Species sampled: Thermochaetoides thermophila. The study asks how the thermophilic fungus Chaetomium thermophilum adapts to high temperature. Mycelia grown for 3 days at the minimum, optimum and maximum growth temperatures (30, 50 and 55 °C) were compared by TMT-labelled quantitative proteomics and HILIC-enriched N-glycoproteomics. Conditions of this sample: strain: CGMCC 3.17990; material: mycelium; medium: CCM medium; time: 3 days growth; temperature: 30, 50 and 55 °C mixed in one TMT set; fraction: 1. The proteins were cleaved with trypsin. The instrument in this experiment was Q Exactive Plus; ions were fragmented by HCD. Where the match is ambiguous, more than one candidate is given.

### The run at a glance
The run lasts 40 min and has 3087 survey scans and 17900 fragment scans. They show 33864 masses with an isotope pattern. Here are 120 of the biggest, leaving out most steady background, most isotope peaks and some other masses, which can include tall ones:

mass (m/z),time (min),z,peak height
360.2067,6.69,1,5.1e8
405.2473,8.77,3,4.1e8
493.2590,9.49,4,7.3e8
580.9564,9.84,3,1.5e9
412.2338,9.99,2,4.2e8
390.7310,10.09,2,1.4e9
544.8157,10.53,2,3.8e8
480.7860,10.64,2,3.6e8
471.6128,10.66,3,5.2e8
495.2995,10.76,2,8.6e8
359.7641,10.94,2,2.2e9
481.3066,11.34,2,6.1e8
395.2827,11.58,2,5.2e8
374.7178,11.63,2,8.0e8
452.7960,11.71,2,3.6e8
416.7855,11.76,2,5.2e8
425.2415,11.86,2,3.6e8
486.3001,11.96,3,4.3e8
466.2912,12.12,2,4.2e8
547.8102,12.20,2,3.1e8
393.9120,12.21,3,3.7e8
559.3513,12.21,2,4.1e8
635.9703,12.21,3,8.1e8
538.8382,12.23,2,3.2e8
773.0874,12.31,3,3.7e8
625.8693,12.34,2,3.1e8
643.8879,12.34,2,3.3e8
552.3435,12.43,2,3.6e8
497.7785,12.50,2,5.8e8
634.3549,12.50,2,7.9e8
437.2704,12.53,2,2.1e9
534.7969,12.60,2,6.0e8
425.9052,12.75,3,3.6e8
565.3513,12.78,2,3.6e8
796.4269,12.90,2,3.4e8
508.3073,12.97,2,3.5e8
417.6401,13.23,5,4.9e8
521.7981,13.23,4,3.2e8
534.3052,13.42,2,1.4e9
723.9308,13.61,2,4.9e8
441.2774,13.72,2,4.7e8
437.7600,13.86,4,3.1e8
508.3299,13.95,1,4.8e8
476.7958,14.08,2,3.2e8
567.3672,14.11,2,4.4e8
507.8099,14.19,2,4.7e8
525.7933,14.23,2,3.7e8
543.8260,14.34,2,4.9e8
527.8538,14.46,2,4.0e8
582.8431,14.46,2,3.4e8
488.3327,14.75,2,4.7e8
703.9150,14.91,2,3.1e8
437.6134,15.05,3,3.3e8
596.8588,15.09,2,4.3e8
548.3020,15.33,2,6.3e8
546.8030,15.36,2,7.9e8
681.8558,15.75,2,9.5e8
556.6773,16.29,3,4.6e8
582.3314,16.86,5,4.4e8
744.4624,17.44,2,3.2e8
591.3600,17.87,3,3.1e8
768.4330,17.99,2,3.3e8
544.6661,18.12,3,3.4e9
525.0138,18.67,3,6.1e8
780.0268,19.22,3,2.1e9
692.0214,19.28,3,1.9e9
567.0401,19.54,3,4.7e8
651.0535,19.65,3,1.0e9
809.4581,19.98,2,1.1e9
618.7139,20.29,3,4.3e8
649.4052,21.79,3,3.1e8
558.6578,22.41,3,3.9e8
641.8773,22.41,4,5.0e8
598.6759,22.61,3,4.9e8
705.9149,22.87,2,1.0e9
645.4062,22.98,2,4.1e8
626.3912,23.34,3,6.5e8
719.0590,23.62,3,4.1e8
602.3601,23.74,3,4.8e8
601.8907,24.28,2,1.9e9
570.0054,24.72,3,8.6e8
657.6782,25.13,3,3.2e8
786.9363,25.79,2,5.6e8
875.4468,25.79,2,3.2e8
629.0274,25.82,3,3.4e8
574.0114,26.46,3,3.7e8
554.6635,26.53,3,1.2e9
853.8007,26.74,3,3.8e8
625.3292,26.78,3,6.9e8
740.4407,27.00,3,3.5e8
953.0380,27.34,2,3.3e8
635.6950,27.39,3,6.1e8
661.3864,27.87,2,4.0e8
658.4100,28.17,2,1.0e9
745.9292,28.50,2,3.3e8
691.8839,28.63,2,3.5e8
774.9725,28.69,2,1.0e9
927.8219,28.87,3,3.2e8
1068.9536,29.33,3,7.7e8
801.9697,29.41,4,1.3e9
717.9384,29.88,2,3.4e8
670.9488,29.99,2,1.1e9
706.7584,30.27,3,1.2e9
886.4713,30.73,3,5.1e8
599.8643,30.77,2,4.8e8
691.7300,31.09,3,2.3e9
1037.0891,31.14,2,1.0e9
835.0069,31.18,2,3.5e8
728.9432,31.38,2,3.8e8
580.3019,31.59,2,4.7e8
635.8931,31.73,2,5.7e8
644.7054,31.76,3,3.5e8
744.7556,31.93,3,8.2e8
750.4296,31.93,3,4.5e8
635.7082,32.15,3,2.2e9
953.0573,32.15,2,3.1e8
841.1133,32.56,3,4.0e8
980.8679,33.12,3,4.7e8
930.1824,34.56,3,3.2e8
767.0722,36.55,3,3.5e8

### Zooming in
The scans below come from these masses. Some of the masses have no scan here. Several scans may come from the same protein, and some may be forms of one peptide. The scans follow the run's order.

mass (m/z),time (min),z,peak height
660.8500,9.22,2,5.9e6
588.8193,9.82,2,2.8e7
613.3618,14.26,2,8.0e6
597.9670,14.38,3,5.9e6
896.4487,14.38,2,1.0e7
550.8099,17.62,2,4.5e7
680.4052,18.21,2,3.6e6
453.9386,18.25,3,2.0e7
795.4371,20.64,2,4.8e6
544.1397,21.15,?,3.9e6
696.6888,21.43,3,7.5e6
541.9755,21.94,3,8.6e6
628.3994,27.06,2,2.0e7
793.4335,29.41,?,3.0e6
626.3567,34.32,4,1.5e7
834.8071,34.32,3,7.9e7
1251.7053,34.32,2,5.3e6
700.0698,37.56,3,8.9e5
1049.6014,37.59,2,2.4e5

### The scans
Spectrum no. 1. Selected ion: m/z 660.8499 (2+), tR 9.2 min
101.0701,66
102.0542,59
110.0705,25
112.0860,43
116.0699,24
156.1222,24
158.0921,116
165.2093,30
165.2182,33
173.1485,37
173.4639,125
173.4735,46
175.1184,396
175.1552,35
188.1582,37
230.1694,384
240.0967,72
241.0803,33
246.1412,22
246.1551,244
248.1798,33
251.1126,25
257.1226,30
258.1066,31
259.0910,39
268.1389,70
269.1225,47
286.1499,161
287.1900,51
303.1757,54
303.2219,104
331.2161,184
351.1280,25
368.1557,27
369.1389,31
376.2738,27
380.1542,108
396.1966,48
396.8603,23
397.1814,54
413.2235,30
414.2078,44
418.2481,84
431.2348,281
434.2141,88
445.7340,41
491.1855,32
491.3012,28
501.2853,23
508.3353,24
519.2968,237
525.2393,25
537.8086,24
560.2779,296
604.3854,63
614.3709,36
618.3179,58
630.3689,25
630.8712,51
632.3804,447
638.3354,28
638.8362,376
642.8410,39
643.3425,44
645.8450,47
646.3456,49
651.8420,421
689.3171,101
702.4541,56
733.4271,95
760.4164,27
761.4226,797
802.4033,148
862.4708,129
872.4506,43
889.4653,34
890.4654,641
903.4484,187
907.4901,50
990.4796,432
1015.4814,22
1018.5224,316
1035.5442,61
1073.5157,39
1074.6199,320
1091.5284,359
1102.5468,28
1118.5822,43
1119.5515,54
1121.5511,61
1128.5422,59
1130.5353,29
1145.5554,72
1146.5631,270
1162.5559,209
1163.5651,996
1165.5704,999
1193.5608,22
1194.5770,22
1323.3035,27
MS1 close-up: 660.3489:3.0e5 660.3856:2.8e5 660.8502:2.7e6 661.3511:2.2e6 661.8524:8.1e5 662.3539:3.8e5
Matched peaks: 175.1184 = y1 +R, 303.1757 = y2 +Q, 431.2348 = y3 +Q, 560.2779 = y4 +E, 689.3171 = y5 +E, 802.4033 = y6 +L, 903.4484 = y7 +T, 990.4796 = y8 +S, 331.2161 = b1 +(+229.16)-T, 418.2481 = b2 +S, 519.2968 = b3 +T, 632.3804 = b4 +L, 761.4226 = b5 +E, 890.4654 = b6 +E, 1018.5224 = b7 +Q, 158.0921 = y1-NH3, 286.1499 = y2-NH3, 413.2235 = y3-H2O, 414.2078 = y3-NH3, 501.2853 = b3-H2O, 614.3709 = b4-H2O, 872.4506 = b6-H2O, 303.2219 = a1, 491.3012 = a3, 604.3854 = a4, 733.4271 = a5, 862.4708 = a6, 651.8420 = prec-H2O^2+, 240.0967 = internal-EQ-H2O, 241.0803 = internal-EE-H2O, 257.1226 = internal-QQ, 258.1066 = internal-EQ, 259.0910 = internal-EE, 101.0701 = imm. Q, 102.0542 = imm. E, 112.0860 = imm. R-NH3, 230.1694 = tag ion
Suggested sequence: (+229.16)-TSTLEEQQR
Posterior probability: 0.99

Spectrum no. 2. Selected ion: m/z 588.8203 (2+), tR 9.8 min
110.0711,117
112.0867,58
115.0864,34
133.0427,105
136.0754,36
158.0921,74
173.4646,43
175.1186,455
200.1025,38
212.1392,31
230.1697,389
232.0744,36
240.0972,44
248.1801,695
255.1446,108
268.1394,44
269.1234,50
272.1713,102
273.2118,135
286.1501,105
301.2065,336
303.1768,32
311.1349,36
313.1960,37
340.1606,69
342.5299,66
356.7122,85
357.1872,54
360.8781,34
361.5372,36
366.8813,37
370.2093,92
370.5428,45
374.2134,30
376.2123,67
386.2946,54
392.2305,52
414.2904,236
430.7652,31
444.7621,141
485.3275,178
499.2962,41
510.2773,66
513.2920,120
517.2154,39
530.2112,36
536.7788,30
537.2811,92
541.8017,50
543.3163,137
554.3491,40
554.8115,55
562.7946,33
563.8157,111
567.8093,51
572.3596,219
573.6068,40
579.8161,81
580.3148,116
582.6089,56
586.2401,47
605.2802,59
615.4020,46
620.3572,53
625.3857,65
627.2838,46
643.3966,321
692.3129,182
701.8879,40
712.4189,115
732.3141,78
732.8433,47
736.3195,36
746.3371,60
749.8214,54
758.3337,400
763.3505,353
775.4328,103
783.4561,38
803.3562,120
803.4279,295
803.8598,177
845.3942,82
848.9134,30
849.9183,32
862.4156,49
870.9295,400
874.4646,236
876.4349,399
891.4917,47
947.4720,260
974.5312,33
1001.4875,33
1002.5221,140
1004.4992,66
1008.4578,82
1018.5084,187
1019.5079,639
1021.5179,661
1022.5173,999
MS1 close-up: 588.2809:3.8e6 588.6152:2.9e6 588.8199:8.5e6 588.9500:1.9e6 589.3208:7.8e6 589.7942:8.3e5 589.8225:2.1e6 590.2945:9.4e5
Matched peaks: 175.1186 = y1 +R, 303.1768 = y2 +Q, 374.2134 = y3 +A, 605.2802 = y5 +AC(+57.02), 692.3129 = y6 +S, 763.3505 = y7 +A, 876.4349 = y8 +L, 301.2065 = b1 +(+229.16)-A, 414.2904 = b2 +L, 485.3275 = b3 +A, 572.3596 = b4 +S, 643.3966 = b5 +A, 803.4279 = b6 +C(+57.02), 874.4646 = b7 +A, 1002.5221 = b8 +Q, 158.0921 = y1-NH3, 286.1501 = y2-NH3, 357.1872 = y3-NH3, 517.2154 = y4-NH3, 554.3491 = b4-H2O, 625.3857 = b5-H2O, 273.2118 = a1, 386.2946 = a2, 615.4020 = a5, 775.4328 = a6, 974.5312 = a8, 579.8161 = prec-H2O^2+, 112.0867 = imm. R-NH3, 133.0427 = imm. C(cam), 230.1697 = tag ion, 580.3148 = prec-H2O^2+ isotope
Suggested sequence: (+229.16)-ALASAC(+57.02)AQR
Posterior probability: 0.99

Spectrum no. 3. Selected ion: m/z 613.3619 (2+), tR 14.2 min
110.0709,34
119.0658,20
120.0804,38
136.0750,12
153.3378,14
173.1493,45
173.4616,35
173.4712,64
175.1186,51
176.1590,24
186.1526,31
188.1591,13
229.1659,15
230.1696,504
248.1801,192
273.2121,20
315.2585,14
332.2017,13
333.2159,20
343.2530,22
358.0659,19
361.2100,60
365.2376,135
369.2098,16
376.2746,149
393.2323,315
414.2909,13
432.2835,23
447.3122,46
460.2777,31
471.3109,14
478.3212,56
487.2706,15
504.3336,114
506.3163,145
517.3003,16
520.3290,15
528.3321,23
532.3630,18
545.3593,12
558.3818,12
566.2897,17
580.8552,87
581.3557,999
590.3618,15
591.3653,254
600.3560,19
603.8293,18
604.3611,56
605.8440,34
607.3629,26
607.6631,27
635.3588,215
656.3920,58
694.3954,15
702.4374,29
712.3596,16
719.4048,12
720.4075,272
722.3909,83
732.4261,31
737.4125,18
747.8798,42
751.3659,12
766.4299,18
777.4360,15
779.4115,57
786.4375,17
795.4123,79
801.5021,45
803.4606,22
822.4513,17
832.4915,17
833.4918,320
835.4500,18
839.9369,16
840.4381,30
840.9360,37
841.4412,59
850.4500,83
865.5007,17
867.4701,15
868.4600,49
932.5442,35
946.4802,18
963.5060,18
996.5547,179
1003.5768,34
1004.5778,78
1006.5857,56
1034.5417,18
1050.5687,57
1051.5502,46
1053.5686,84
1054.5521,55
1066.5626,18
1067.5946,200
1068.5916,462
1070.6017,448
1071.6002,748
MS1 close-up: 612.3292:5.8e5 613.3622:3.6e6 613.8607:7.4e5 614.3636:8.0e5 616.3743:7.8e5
Matched peaks: 376.2746 = y1 +K(+229.16), 447.3122 = y2 +A, 504.3336 = y3 +G, 591.3653 = y4 +S, 720.4075 = y5 +E, 833.4918 = y6 +I, 393.2323 = b1 +(+229.16)-Y, 506.3163 = b2 +I, 635.3588 = b3 +E, 722.3909 = b4 +S, 779.4115 = b5 +G, 850.4500 = b6 +A, 365.2376 = a1, 478.3212 = a2, 607.3629 = a3, 694.3954 = a4, 822.4513 = a6, 604.3611 = prec-H2O^2+, 136.0750 = imm. Y, 230.1696 = tag ion
Suggested sequence: (+229.16)-YIESGAK(+229.16)
Posterior probability: 0.99

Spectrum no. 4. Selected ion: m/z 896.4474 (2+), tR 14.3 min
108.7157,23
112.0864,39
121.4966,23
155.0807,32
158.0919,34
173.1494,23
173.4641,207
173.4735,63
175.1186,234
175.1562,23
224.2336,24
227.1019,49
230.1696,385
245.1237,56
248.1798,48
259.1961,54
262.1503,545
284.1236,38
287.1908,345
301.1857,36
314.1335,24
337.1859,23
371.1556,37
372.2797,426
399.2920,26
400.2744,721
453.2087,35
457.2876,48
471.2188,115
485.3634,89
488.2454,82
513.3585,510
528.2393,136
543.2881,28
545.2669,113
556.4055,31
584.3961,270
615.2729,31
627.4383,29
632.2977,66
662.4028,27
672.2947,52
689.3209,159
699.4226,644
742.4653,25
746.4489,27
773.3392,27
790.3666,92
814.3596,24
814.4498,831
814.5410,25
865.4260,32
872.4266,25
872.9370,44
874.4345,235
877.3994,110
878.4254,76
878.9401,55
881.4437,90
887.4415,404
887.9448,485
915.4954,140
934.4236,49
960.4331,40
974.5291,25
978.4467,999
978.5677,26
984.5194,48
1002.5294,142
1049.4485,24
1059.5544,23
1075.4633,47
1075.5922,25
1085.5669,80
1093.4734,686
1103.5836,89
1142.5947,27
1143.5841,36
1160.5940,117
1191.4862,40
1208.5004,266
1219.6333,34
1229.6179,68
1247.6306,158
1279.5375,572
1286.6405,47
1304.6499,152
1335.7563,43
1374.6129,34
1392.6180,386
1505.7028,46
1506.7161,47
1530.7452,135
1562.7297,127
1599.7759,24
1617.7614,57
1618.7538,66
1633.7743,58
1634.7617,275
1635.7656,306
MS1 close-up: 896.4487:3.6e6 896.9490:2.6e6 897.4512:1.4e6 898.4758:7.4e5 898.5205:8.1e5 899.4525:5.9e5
Matched peaks: 175.1186 = y1 +R, 262.1503 = y2 +S, 488.2454 = y4 +PE, 545.2669 = y5 +G, 632.2977 = y6 +S, 689.3209 = y7 +G, 790.3666 = y8 +T, 877.3994 = y9 +S, 978.4467 = y10 +T, 1093.4734 = y11 +D, 1208.5004 = y12 +D, 1279.5375 = y13 +A, 1392.6180 = y14 +I, 1505.7028 = y15 +I, 287.1908 = b1 +(+229.16)-G, 400.2744 = b2 +I, 513.3585 = b3 +I, 584.3961 = b4 +A, 699.4226 = b5 +D, 814.4498 = b6 +D, 915.4954 = b7 +T, 1002.5294 = b8 +S, 1103.5836 = b9 +T, 1160.5940 = b10 +G, 1247.6306 = b11 +S, 1304.6499 = b12 +G, 1530.7452 = b14 +PE, 158.0919 = y1-NH3, 245.1237 = y2-NH3, 471.2188 = y4-NH3, 528.2393 = y5-NH3, 615.2729 = y6-NH3, 672.2947 = y7-NH3, 773.3392 = y8-NH3, 960.4331 = y10-H2O, 1075.4633 = y11-H2O, 1374.6129 = y14-H2O, 984.5194 = b8-H2O, 1085.5669 = b9-H2O, 1142.5947 = b10-H2O, 1229.6179 = b11-H2O, 1286.6405 = b12-H2O, 1599.7759 = b15-H2O, 259.1961 = a1, 372.2797 = a2, 485.3634 = a3, 974.5291 = a8, 1219.6333 = a11, 887.4415 = prec-H2O^2+, 155.0807 = internal-GP, 227.1019 = internal-PE, 284.1236 = internal-GPE, 314.1335 = internal-PES, 371.1556 = internal-SGPE, 112.0864 = imm. R-NH3, 230.1696 = tag ion, 887.9448 = prec-H2O^2+ isotope, 1506.7161 = y15 isotope
Suggested sequence: (+229.16)-GIIADDTSTGSGPESR
Posterior probability: 0.99

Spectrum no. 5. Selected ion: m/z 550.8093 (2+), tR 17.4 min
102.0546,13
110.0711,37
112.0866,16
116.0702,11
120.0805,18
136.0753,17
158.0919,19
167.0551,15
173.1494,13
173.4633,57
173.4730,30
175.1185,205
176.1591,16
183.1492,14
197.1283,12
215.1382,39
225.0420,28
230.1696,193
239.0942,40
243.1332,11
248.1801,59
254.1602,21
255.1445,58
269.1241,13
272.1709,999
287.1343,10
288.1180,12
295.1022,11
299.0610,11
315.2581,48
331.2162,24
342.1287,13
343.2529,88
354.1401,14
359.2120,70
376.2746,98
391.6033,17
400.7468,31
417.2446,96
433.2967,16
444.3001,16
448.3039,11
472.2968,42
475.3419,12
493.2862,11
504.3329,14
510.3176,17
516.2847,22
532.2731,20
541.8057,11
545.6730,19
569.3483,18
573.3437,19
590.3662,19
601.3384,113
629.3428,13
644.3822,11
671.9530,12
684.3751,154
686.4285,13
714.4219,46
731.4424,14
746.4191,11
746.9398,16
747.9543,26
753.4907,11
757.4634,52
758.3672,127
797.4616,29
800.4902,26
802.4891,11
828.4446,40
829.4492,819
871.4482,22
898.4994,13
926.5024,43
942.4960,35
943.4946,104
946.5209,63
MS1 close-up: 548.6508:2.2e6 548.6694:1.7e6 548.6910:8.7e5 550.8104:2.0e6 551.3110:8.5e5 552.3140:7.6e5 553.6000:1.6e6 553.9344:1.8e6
Matched peaks: 175.1185 = y1 +R, 272.1709 = y2 +P, 359.2120 = b1 +(+229.16)-E, 472.2968 = b2 +L, 601.3384 = b3 +E, 714.4219 = b4 +I, 829.4492 = b5 +D, 926.5024 = b6 +P, 158.0919 = y1-NH3, 254.1602 = y2-H2O, 255.1445 = y2-NH3, 331.2162 = a1, 444.3001 = a2, 573.3437 = a3, 686.4285 = a4, 541.8057 = prec-H2O^2+, 215.1382 = internal-LE-CO, 243.1332 = internal-LE, 102.0546 = imm. E, 112.0866 = imm. R-NH3, 230.1696 = tag ion
Suggested sequence: (+229.16)-ELEIDPR
Posterior probability: 0.95

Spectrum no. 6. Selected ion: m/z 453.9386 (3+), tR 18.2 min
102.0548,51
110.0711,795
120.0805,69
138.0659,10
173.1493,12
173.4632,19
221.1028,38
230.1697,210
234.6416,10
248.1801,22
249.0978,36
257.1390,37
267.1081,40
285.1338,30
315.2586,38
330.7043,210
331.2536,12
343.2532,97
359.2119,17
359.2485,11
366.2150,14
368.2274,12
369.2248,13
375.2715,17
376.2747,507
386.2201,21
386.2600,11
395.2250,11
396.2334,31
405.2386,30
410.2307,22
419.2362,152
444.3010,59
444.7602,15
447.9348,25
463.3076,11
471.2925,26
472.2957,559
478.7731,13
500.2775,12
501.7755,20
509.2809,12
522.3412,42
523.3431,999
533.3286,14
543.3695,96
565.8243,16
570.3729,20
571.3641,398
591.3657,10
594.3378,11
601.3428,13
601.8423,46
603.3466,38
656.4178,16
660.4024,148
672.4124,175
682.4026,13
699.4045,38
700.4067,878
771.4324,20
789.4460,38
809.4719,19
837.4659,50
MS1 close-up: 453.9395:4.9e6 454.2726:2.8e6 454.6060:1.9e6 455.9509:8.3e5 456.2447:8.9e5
Matched peaks: 376.2747 = y1 +K(+229.16), 523.3431 = y2 +F, 660.4024 = y3 +H, 330.7043 = y3^2+, 789.4460 = y4 +E, 395.2250 = y4^2+, 444.7602 = y5^2+ +V, 509.2809 = y6^2+ +E, 343.2532 = b1 +(+229.16)-L, 472.2957 = b2 +E, 571.3641 = b3 +V, 700.4067 = b4 +E, 837.4659 = b5 +H, 419.2362 = b5^2+, 359.2485 = y1-NH3, 771.4324 = y4-H2O, 386.2201 = y4-H2O^2+, 500.2775 = y6-H2O^2+, 682.4026 = b4-H2O, 410.2307 = b5-H2O^2+, 315.2586 = a1, 444.3010 = a2, 543.3695 = a3, 672.4124 = a4, 809.4719 = a5, 447.9348 = prec-H2O^3+, 249.0978 = internal-EH-H2O, 257.1390 = internal-HF-CO, 267.1081 = internal-EH, 285.1338 = internal-HF, 102.0548 = imm. E, 110.0711 = imm. H, 120.0805 = imm. F, 230.1697 = tag ion
Suggested sequence: (+229.16)-LEVEHFK(+229.16)
Posterior probability: 0.99

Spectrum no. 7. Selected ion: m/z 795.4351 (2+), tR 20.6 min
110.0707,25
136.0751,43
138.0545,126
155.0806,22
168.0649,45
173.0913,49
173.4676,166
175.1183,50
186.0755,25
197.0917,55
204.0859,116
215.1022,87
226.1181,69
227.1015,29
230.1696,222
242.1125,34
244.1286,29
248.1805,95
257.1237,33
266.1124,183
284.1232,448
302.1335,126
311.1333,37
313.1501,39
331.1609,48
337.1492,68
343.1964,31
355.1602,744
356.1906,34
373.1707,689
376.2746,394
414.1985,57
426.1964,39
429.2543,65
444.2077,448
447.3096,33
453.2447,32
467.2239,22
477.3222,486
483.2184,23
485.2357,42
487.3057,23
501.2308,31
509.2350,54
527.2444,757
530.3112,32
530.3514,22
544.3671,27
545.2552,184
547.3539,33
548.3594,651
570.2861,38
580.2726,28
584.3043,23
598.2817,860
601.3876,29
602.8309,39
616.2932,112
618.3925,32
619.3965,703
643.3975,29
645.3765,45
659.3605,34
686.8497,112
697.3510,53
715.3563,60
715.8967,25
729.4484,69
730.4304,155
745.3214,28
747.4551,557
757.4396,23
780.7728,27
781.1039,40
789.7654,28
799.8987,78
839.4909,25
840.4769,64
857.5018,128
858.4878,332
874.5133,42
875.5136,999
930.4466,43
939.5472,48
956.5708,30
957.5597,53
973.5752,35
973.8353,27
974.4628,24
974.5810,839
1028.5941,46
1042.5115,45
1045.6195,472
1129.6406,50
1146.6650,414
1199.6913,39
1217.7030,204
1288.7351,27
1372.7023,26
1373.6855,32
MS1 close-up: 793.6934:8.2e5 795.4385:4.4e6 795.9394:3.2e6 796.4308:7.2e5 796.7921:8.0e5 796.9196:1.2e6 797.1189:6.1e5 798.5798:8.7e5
Matched peaks: 376.2746 = y1 +K(+229.16), 477.3222 = y2 +T, 548.3594 = y3 +A, 619.3965 = y4 +A, 747.4551 = y5 +Q, 875.5136 = y6 +Q, 974.5810 = y7 +V, 1045.6195 = y8 +A, 1146.6650 = y9 +T, 1217.7030 = y10 +A, 1288.7351 = y11 +A, 215.1022 = b2 +(+42.01)-AT, 302.1335 = b3 +S, 373.1707 = b4 +A, 444.2077 = b5 +A, 545.2552 = b6 +T, 616.2932 = b7 +A, 715.3563 = b8 +V, 1042.5115 = b11 +QQA, 530.3514 = y3-H2O, 601.3876 = y4-H2O, 729.4484 = y5-H2O, 730.4304 = y5-NH3, 857.5018 = y6-H2O, 858.4878 = y6-NH3, 956.5708 = y7-H2O, 957.5597 = y7-NH3, 1028.5941 = y8-NH3, 1129.6406 = y9-NH3, 1199.6913 = y10-H2O, 197.0917 = b2-H2O, 284.1232 = b3-H2O, 355.1602 = b4-H2O, 426.1964 = b5-H2O, 527.2444 = b6-H2O, 598.2817 = b7-H2O, 697.3510 = b8-H2O, 155.0806 = internal-AT-H2O, 173.0913 = internal-AT, 226.1181 = internal-AAT-H2O, 244.1286 = internal-AAT, 257.1237 = internal-QQ, 331.1609 = internal-TSAA, 343.1964 = internal-ATAV, 356.1906 = internal-VQQ, 230.1696 = tag ion
Suggested sequence: (+42.01)-ATSAATAVQQAATK(+229.16)
Posterior probability: 0.99

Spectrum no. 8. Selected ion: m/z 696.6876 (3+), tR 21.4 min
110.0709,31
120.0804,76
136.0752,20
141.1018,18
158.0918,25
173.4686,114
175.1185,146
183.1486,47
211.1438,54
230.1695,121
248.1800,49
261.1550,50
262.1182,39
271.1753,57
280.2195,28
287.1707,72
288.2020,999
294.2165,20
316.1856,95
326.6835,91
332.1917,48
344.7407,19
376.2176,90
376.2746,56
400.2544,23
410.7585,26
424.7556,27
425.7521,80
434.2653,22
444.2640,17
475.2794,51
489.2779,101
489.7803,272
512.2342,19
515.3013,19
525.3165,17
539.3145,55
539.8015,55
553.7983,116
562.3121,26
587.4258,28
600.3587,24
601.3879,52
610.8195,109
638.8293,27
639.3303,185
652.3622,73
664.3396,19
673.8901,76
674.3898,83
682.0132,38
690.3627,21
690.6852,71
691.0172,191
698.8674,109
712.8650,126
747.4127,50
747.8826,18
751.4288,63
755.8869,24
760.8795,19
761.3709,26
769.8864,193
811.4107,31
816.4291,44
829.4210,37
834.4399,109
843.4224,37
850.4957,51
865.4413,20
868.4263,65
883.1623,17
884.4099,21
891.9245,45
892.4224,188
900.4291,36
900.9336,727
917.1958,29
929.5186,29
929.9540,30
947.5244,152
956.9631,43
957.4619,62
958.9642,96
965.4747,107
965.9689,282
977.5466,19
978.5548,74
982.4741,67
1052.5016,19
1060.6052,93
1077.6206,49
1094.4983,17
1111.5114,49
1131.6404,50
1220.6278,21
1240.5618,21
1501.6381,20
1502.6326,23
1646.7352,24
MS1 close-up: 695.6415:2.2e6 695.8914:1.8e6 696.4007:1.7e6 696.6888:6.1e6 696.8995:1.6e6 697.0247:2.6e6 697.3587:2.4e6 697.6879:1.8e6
Matched peaks: 175.1185 = y1 +R, 288.2020 = y2 +L, 664.3396 = y5 +NFD, 811.4107 = y6 +F, 868.4263 = y7 +G, 982.4741 = y8 +N, 1111.5114 = y9 +E, 1240.5618 = y10 +E, 1501.6381 = y12 +TC(+57.02), 587.4258 = b1 +(+229.16)-K(+229.16), 294.2165 = b1^2+, 344.7407 = b2^2+ +T, 424.7556 = b3^2+ +C(+57.02), 977.5466 = b4 +E, 489.2779 = b4^2+, 553.7983 = b5^2+ +E, 1220.6278 = b6 +N, 610.8195 = b6^2+, 639.3303 = b7^2+ +G, 712.8650 = b8^2+ +F, 769.8864 = b9^2+ +N, 843.4224 = b10^2+ +F, 900.9336 = b11^2+ +D, 158.0918 = y1-NH3, 271.1753 = y2-NH3, 760.8795 = b9-H2O^2+, 761.3709 = b9-NH3^2+, 891.9245 = b11-H2O^2+, 892.4224 = b11-NH3^2+, 690.6852 = prec-H2O^3+, 691.0172 = prec-NH3^3+, 262.1182 = internal-FN, 120.0804 = imm. F, 230.1695 = tag ion, 1502.6326 = y12 isotope
Suggested sequence: (+229.16)-K(+229.16)TC(+57.02)EENGFNFDLR
Posterior probability: 0.99

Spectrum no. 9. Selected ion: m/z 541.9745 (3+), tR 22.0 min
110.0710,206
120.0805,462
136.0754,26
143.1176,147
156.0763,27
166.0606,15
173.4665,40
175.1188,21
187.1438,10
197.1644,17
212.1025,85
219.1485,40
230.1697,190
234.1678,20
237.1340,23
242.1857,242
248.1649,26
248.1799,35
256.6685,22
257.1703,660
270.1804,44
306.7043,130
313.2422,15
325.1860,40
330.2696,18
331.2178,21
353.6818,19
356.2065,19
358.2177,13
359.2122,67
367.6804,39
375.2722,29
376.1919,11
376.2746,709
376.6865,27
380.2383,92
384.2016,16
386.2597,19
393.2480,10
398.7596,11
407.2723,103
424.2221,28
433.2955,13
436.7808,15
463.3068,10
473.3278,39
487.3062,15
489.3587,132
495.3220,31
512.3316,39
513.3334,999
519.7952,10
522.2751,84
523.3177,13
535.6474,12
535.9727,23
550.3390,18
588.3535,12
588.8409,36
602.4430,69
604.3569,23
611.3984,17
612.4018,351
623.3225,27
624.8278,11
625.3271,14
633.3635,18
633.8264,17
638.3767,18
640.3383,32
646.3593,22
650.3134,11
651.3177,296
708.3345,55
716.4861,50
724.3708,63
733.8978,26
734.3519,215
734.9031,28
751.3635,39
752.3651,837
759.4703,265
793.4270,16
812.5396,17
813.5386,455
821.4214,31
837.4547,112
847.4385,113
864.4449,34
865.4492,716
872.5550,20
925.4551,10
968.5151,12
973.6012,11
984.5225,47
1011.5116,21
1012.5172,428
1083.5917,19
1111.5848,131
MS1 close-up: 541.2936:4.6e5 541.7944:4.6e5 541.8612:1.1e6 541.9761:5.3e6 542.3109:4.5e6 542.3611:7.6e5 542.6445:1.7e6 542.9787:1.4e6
Matched peaks: 376.2746 = y1 +K(+229.16), 513.3334 = y2 +H, 257.1703 = y2^2+, 612.4018 = y3 +V, 306.7043 = y3^2+, 759.4703 = y4 +F, 380.2383 = y4^2+, 872.5550 = y5 +I, 436.7808 = y5^2+, 973.6012 = y6 +T, 487.3062 = y6^2+, 633.3635 = y8^2+ +YE, 359.2122 = b1 +(+229.16)-E, 522.2751 = b2 +Y, 651.3177 = b3 +E, 752.3651 = b4 +T, 865.4492 = b5 +I, 1012.5172 = b6 +F, 1111.5848 = b7 +V, 624.8278 = b8^2+ +H, 495.3220 = y2-H2O, 734.3519 = b4-H2O, 847.4385 = b5-H2O, 331.2178 = a1, 623.3225 = a3, 724.3708 = a4, 837.4547 = a5, 984.5225 = a6, 1083.5917 = a7, 535.9727 = prec-H2O^3+, 237.1340 = internal-VH, 384.2016 = internal-FVH, 110.0710 = imm. H, 120.0805 = imm. F, 136.0754 = imm. Y, 230.1697 = tag ion, 625.3271 = b8^2+ isotope
Suggested sequence: (+229.16)-EYETIFVHK(+229.16)
Posterior probability: 0.99

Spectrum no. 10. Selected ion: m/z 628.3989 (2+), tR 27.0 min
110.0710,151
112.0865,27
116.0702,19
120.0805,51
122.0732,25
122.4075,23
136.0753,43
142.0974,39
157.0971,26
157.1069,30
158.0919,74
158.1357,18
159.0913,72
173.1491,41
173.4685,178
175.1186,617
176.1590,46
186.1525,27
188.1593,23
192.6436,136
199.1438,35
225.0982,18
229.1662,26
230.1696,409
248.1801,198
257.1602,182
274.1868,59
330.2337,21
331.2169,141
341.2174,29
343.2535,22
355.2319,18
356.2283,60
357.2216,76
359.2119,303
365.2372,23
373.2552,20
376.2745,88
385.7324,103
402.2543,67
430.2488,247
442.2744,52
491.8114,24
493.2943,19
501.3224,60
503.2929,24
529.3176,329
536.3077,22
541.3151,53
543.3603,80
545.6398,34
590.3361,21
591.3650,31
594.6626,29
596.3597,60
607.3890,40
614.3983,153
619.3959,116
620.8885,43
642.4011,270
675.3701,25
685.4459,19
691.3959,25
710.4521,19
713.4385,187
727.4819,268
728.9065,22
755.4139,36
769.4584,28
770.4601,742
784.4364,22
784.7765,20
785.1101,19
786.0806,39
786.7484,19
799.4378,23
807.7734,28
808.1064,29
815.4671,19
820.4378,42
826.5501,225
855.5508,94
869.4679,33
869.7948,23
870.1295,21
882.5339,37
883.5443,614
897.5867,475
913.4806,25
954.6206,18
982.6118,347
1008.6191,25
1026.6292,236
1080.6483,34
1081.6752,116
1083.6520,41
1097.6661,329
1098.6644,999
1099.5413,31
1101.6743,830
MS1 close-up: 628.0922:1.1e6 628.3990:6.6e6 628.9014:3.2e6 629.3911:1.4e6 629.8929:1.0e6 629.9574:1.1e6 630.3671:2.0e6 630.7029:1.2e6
Matched peaks: 175.1186 = y1 +R, 274.1868 = y2 +V, 373.2552 = y3 +V, 543.3603 = y5 +GL, 614.3983 = y6 +A, 727.4819 = y7 +L, 826.5501 = y8 +V, 897.5867 = y9 +A, 359.2119 = b1 +(+229.16)-E, 430.2488 = b2 +A, 529.3176 = b3 +V, 642.4011 = b4 +L, 713.4385 = b5 +A, 770.4601 = b6 +G, 883.5443 = b7 +L, 982.6118 = b8 +V, 1081.6752 = b9 +V, 157.1069 = y1-H2O, 158.0919 = y1-NH3, 257.1602 = y2-NH3, 356.2283 = y3-NH3, 710.4521 = y7-NH3, 331.2169 = a1, 402.2543 = a2, 501.3224 = a3, 685.4459 = a5, 855.5508 = a7, 954.6206 = a8, 619.3959 = prec-H2O^2+, 199.1438 = internal-VV, 341.2174 = internal-VLAG, 355.2319 = internal-AVLA, 112.0865 = imm. R-NH3, 230.1696 = tag ion
Suggested sequence: (+229.16)-EAVLAGLVVR
Posterior probability: 0.99

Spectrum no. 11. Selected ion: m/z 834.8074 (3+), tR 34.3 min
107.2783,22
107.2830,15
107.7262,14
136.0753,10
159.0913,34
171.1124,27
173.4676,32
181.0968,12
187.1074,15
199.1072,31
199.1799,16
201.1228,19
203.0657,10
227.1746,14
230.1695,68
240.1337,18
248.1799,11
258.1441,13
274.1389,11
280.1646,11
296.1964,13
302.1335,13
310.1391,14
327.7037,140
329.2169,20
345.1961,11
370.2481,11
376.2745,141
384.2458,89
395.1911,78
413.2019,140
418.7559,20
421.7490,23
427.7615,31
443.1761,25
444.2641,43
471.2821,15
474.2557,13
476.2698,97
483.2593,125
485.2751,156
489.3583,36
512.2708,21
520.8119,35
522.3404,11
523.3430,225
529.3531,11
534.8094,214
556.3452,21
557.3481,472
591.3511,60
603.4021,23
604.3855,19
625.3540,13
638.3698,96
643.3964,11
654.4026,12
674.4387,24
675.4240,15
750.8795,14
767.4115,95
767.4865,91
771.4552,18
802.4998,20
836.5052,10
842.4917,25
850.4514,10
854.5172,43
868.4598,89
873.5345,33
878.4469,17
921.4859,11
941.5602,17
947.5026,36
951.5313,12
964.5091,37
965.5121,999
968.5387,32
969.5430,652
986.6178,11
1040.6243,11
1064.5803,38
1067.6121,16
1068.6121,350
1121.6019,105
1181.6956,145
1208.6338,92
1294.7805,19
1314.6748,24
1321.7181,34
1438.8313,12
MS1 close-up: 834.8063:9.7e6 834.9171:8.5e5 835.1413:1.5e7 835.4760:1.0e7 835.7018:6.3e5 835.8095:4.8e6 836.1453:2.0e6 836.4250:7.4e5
Matched peaks: 376.2745 = y1 +K(+229.16), 523.3430 = y2 +F, 638.3698 = y3 +D, 767.4115 = y4 +E, 868.4598 = y5 +T, 965.5121 = y6 +P, 483.2593 = y6^2+, 1064.5803 = y7 +V, 1121.6019 = y8 +G, 1208.6338 = y9 +S, 1321.7181 = y10 +I, 345.1961 = b1 +(+229.16)-D, 444.2641 = b2 +V, 557.3481 = b3 +L, 654.4026 = b4 +P, 767.4865 = b5 +L, 854.5172 = b6 +S, 969.5430 = b7 +D, 1068.6121 = b8 +V, 1181.6956 = b9 +I, 1294.7805 = b10 +I, 1438.8313 = b12 +SG, 850.4514 = y5-H2O, 947.5026 = y6-H2O, 474.2557 = y6-H2O^2+, 836.5052 = b6-H2O, 951.5313 = b7-H2O, 529.3531 = a3, 171.1124 = internal-PT-CO, 181.0968 = internal-PT-H2O, 199.1072 = internal-PT, 199.1799 = internal-II-CO, 201.1228 = internal-LS, 203.0657 = internal-SD, 227.1746 = internal-II, 240.1337 = internal-ISG-H2O, 258.1441 = internal-ISG, 302.1335 = internal-SDV, 413.2019 = internal-PLSD, 443.1761 = internal-PTED, 512.2708 = internal-PLSDV, 625.3540 = internal-PLSDVI, 230.1695 = tag ion
Suggested sequence: (+229.16)-DVLPLSDVIISGVPTEDFK(+229.16)
Posterior probability: 0.99

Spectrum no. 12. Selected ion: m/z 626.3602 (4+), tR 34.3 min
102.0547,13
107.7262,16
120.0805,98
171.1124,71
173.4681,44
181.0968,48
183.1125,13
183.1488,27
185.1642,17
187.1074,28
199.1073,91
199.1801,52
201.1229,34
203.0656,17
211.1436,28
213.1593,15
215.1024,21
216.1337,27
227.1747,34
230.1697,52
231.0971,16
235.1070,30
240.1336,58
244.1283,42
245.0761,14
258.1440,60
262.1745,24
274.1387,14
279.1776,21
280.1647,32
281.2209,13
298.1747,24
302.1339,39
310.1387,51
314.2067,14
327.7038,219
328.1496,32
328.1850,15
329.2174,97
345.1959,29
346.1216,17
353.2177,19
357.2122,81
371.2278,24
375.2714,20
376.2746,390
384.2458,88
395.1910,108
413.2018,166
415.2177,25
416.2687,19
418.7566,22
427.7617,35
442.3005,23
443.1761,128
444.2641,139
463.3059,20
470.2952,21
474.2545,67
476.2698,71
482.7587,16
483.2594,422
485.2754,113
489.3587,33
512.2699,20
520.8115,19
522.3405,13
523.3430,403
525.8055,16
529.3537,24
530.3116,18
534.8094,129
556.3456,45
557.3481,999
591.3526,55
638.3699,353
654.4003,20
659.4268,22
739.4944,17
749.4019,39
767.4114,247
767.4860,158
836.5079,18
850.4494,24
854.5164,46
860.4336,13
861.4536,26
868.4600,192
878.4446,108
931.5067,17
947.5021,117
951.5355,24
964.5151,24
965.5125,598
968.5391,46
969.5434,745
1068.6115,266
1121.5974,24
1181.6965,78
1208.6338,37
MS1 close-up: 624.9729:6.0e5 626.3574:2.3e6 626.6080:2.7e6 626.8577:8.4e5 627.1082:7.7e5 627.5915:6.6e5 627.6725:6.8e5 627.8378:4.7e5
Same neutral mass as scan 11, in a different charge state and at about the same time. Shared peaks include scan 11's y2, y3, y4, y5, y6, y6^2+, y8 and y9.
Matched peaks: 376.2746 = y1 +K(+229.16), 523.3430 = y2 +F, 262.1745 = y2^2+, 638.3699 = y3 +D, 767.4114 = y4 +E, 868.4600 = y5 +T, 965.5125 = y6 +P, 483.2594 = y6^2+, 1121.5974 = y8 +GV, 1208.6338 = y9 +S, 345.1959 = b1 +(+229.16)-D, 444.2641 = b2 +V, 557.3481 = b3 +L, 654.4003 = b4 +P, 767.4860 = b5 +L, 854.5164 = b6 +S, 969.5434 = b7 +D, 1068.6115 = b8 +V, 1181.6965 = b9 +I, 749.4019 = y4-H2O, 850.4494 = y5-H2O, 947.5021 = y6-H2O, 474.2545 = y6-H2O^2+, 836.5079 = b6-H2O, 951.5355 = b7-H2O, 416.2687 = a2, 529.3537 = a3, 739.4944 = a5, 171.1124 = internal-PT-CO, 181.0968 = internal-PT-H2O, 183.1125 = internal-LS-H2O, 183.1488 = internal-LP-CO, 185.1642 = internal-VL-CO, 187.1074 = internal-DV-CO, 199.1073 = internal-PT, 199.1801 = internal-II-CO, 201.1229 = internal-LS, 203.0656 = internal-SD, 211.1436 = internal-LP, 213.1593 = internal-VL, 215.1024 = internal-DV, 227.1747 = internal-II, 231.0971 = internal-TE, 240.1336 = internal-ISG-H2O, 244.1283 = internal-SGV, 245.0761 = internal-ED, 258.1440 = internal-ISG, 280.1647 = internal-PLS-H2O, 298.1747 = internal-PLS, 302.1339 = internal-SDV, 310.1387 = internal-PTE-H2O, 314.2067 = internal-IIS, 328.1496 = internal-PTE, 328.1850 = internal-DVI, 346.1216 = internal-TED, 357.2122 = internal-ISGV, 371.2278 = internal-IISG, 413.2018 = internal-PLSD, 415.2177 = internal-LSDV, 443.1761 = internal-PTED, 512.2699 = internal-PLSDV, 102.0547 = imm. E, 120.0805 = imm. F, 230.1697 = tag ion
Suggested sequence: (+229.16)-DVLPLSDVIISGVPTEDFK(+229.16)
Posterior probability: 0.90

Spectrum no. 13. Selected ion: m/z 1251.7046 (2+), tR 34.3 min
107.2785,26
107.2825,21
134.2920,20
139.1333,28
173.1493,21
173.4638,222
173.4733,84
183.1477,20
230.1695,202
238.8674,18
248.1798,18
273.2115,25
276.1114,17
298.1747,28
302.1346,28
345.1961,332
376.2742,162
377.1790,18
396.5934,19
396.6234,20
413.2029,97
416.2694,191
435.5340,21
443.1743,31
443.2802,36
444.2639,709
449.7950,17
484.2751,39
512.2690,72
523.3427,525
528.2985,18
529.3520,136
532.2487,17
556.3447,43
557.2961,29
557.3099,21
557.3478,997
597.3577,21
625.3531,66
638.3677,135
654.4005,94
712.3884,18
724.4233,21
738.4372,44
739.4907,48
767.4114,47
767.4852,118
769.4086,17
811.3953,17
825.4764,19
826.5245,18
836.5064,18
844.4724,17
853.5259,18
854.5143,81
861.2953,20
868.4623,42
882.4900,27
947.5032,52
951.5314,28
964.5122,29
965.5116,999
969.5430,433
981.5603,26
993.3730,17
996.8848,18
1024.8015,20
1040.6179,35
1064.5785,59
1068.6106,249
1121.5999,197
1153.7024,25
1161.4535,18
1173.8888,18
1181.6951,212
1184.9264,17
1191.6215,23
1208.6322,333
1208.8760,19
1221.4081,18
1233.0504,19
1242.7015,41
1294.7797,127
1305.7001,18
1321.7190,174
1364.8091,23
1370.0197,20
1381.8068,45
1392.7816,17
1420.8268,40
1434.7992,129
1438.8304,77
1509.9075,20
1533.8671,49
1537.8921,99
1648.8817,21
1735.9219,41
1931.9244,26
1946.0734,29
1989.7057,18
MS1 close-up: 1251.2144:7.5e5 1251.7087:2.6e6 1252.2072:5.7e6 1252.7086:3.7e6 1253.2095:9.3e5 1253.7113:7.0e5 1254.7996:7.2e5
Same neutral mass as scan 11, in a different charge state and at about the same time. The peaks in common include that scan's y3, y4, y5, y6, y7, y8, y9 and y10.
Matched peaks: 376.2742 = y1 +K(+229.16), 523.3427 = y2 +F, 638.3677 = y3 +D, 767.4114 = y4 +E, 868.4623 = y5 +T, 965.5116 = y6 +P, 1064.5785 = y7 +V, 1121.5999 = y8 +G, 1208.6322 = y9 +S, 1321.7190 = y10 +I, 1434.7992 = y11 +I, 1533.8671 = y12 +V, 1648.8817 = y13 +D, 1735.9219 = y14 +S, 1946.0734 = y16 +PL, 345.1961 = b1 +(+229.16)-D, 444.2639 = b2 +V, 557.3478 = b3 +L, 654.4005 = b4 +P, 767.4852 = b5 +L, 854.5143 = b6 +S, 969.5430 = b7 +D, 1068.6106 = b8 +V, 1181.6951 = b9 +I, 1294.7797 = b10 +I, 1381.8068 = b11 +S, 1438.8304 = b12 +G, 1537.8921 = b13 +V, 947.5032 = y6-H2O, 836.5064 = b6-H2O, 951.5314 = b7-H2O, 1420.8268 = b12-H2O, 416.2694 = a2, 529.3520 = a3, 739.4907 = a5, 826.5245 = a6, 1040.6179 = a8, 1153.7024 = a9, 1509.9075 = a13, 1242.7015 = prec-H2O^2+, 298.1747 = internal-PLS, 302.1346 = internal-SDV, 413.2029 = internal-PLSD, 443.1743 = internal-PTED, 512.2690 = internal-PLSDV, 625.3531 = internal-PLSDVI, 230.1695 = tag ion
Suggested sequence: (+229.16)-DVLPLSDVIISGVPTEDFK(+229.16)
Posterior probability: 0.99

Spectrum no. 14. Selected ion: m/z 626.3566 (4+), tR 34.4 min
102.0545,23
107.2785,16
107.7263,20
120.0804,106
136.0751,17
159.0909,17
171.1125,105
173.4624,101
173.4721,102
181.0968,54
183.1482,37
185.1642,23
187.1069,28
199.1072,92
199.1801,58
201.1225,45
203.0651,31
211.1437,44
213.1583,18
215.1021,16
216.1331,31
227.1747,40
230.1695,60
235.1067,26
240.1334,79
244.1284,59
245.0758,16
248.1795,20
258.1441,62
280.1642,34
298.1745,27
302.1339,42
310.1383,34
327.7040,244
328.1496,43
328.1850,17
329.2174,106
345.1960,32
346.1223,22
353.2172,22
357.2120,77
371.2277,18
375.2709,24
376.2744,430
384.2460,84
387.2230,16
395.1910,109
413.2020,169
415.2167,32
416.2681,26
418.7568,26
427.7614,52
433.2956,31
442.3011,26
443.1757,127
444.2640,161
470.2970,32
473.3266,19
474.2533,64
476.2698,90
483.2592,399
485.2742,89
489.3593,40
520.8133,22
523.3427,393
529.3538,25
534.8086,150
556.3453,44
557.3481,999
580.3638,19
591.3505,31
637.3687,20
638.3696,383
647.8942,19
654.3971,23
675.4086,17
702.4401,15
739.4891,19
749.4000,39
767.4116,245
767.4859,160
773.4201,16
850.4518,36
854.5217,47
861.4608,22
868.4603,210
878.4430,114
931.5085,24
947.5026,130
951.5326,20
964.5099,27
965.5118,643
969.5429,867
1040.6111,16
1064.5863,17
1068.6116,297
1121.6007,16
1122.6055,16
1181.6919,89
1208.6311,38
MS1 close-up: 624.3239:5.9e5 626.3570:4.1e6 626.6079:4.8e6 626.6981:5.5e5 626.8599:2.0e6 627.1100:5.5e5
The same neutral mass as scan 13, at another charge and at about the same time. Shared peaks include scan 13's y2, y3, y4, y5, y6, y7, y8 and y9.
Matched peaks: 376.2744 = y1 +K(+229.16), 523.3427 = y2 +F, 638.3696 = y3 +D, 767.4116 = y4 +E, 868.4603 = y5 +T, 965.5118 = y6 +P, 483.2592 = y6^2+, 1064.5863 = y7 +V, 1121.6007 = y8 +G, 1208.6311 = y9 +S, 345.1960 = b1 +(+229.16)-D, 444.2640 = b2 +V, 557.3481 = b3 +L, 654.3971 = b4 +P, 767.4859 = b5 +L, 854.5217 = b6 +S, 969.5429 = b7 +D, 1068.6116 = b8 +V, 1181.6919 = b9 +I, 749.4000 = y4-H2O, 850.4518 = y5-H2O, 947.5026 = y6-H2O, 474.2533 = y6-H2O^2+, 951.5326 = b7-H2O, 416.2681 = a2, 529.3538 = a3, 739.4891 = a5, 1040.6111 = a8, 171.1125 = internal-PT-CO, 181.0968 = internal-PT-H2O, 183.1482 = internal-LP-CO, 185.1642 = internal-VL-CO, 187.1069 = internal-DV-CO, 199.1072 = internal-PT, 199.1801 = internal-II-CO, 201.1225 = internal-LS, 203.0651 = internal-SD, 211.1437 = internal-LP, 213.1583 = internal-VL, 215.1021 = internal-DV, 227.1747 = internal-II, 240.1334 = internal-ISG-H2O, 244.1284 = internal-SGV, 245.0758 = internal-ED, 258.1441 = internal-ISG, 280.1642 = internal-PLS-H2O, 298.1745 = internal-PLS, 302.1339 = internal-SDV, 310.1383 = internal-PTE-H2O, 328.1496 = internal-PTE, 328.1850 = internal-DVI, 346.1223 = internal-TED, 357.2120 = internal-ISGV, 371.2277 = internal-IISG, 413.2020 = internal-PLSD, 415.2167 = internal-LSDV, 443.1757 = internal-PTED, 102.0545 = imm. E, 120.0804 = imm. F, 230.1695 = tag ion, 1122.6055 = y8 isotope
Suggested sequence: (+229.16)-DVLPLSDVIISGVPTEDFK(+229.16)
Posterior probability: 0.99

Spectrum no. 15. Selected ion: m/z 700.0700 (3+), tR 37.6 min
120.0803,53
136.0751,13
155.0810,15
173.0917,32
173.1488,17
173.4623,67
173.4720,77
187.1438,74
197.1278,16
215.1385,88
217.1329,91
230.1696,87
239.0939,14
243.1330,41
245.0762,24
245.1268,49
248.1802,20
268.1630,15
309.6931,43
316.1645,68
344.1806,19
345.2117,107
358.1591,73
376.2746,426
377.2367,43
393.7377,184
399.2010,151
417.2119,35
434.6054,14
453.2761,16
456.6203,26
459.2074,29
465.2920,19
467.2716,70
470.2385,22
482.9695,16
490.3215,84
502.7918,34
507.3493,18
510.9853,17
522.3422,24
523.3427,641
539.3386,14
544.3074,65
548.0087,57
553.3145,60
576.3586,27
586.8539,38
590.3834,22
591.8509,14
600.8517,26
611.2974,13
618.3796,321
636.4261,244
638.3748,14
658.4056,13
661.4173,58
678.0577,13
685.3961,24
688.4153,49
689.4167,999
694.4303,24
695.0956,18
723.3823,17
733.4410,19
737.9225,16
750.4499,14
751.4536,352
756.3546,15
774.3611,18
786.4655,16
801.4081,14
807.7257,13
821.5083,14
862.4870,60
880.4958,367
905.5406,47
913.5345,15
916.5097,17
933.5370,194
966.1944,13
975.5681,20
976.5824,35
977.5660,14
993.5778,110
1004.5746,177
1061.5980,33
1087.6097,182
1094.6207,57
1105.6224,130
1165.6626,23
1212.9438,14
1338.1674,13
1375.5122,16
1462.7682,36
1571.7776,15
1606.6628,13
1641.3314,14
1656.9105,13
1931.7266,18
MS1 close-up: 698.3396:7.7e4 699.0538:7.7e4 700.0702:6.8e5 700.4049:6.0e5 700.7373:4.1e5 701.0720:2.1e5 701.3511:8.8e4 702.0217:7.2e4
Matched peaks: 376.2746 = y1 +K(+229.16), 523.3427 = y2 +F, 636.4261 = y3 +L, 751.4536 = y4 +D, 880.4958 = y5 +E, 993.5778 = y6 +L, 1094.6207 = y7 +T, 1165.6626 = y8 +A, 377.2367 = b1 +(+229.16)-F, 490.3215 = b2 +I, 618.3796 = b3 +Q, 689.4167 = b4 +A, 786.4655 = b5 +P, 933.5370 = b6 +F, 1004.5746 = b7 +A, 1105.6224 = b8 +T, 1462.7682 = b11 +LED, 733.4410 = y4-H2O, 862.4870 = y5-H2O, 975.5681 = y6-H2O, 916.5097 = b6-NH3, 1087.6097 = b8-H2O, 590.3834 = a3, 661.4173 = a4, 905.5406 = a6, 976.5824 = a7, 155.0810 = internal-AT-H2O, 173.0917 = internal-AT, 187.1438 = internal-TL-CO, 197.1278 = internal-TL-H2O, 215.1385 = internal-TL, 217.1329 = internal-PF-CO, 243.1330 = internal-LE, 245.0762 = internal-ED, 245.1268 = internal-PF, 316.1645 = internal-APF, 344.1806 = internal-TLE, 358.1591 = internal-LED, 417.2119 = internal-PFAT, 459.2074 = internal-TLED, 120.0803 = imm. F, 230.1696 = tag ion
Suggested sequence: (+229.16)-FIQAPFATLEDLFK(+229.16)
Posterior probability: 0.99

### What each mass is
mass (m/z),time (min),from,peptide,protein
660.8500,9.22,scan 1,(+229.16)-TSTLEEQQR,Glucosidase 2 subunit beta (G0S9M2)
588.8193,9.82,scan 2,(+229.16)-ALASAC(+57.02)AQR,Dtdp-4-dehydrorhamnose reductase-like protein (G0S7S0)
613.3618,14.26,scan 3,(+229.16)-YIESGAK(+229.16),Dtdp-4-dehydrorhamnose reductase-like protein (G0S7S0)
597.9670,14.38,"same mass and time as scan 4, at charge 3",(+229.16)-GIIADDTSTGSGPESR,Glucosidase 2 subunit beta (G0S9M2)
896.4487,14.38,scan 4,(+229.16)-GIIADDTSTGSGPESR,Glucosidase 2 subunit beta (G0S9M2)
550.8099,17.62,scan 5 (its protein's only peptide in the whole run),(+229.16)-ELEIDPR,Heterokaryon incompatibility protein HET-C-like protein (G0RYJ7) (rests on one peptide)
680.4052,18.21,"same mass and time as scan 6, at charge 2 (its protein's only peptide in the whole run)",(+229.16)-LEVEHFK(+229.16),COP9 signalosome complex subunit 5 (G0S6V1) (rests on one peptide)
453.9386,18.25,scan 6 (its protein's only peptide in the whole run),(+229.16)-LEVEHFK(+229.16),COP9 signalosome complex subunit 5 (G0S6V1) (rests on one peptide)
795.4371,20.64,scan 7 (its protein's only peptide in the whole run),(+42.01)-ATSAATAVQQAATK(+229.16),Large ribosomal subunit protein uL23m (G0S5K1) (rests on one peptide)
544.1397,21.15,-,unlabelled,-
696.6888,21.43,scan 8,(+229.16)-K(+229.16)TC(+57.02)EENGFNFDLR,Methylenetetrahydrofolate dehydrogenase [NAD(+)] (G0S093)
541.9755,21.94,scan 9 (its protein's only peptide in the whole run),(+229.16)-EYETIFVHK(+229.16),very-long-chain enoyl-CoA reductase (G0RZ65) (rests on one peptide)
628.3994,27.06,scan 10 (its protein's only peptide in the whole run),(+229.16)-EAVLAGLVVR,Uncharacterized protein (G0SEB8) (rests on one peptide)
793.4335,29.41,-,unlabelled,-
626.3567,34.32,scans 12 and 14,(+229.16)-DVLPLSDVIISGVPTEDFK(+229.16),Methylenetetrahydrofolate dehydrogenase [NAD(+)] (G0S093)
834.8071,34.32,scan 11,(+229.16)-DVLPLSDVIISGVPTEDFK(+229.16),Methylenetetrahydrofolate dehydrogenase [NAD(+)] (G0S093)
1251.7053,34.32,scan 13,(+229.16)-DVLPLSDVIISGVPTEDFK(+229.16),Methylenetetrahydrofolate dehydrogenase [NAD(+)] (G0S093)
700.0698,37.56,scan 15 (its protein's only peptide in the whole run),(+229.16)-FIQAPFATLEDLFK(+229.16),Uncharacterized protein (G0RY29) (rests on one peptide)
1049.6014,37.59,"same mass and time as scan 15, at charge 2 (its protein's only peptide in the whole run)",(+229.16)-FIQAPFATLEDLFK(+229.16),Uncharacterized protein (G0RY29) (rests on one peptide)

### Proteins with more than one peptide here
- Scans 1 and 4: 2 peptides of Glucosidase 2 subunit beta (CTHT_0046400, G0S9M2, Chaetomium thermophilum). These scans cover residues 376-391 and 411-419 of its 562 residues.
- Scans 2 and 3: 2 peptides of Dtdp-4-dehydrorhamnose reductase-like protein (CTHT_0028600, G0S7S0, Chaetomium thermophilum). These scans cover residues 96-104 and 230-236 of its 322 residues.
- Scans 8, 11, 12, 13 and 14: 2 peptides of Methylenetetrahydrofolate dehydrogenase [NAD(+)] (CTHT_0009210, G0S093, Chaetomium thermophilum). These scans cover residues 67-79 and 248-266 of its 343 residues.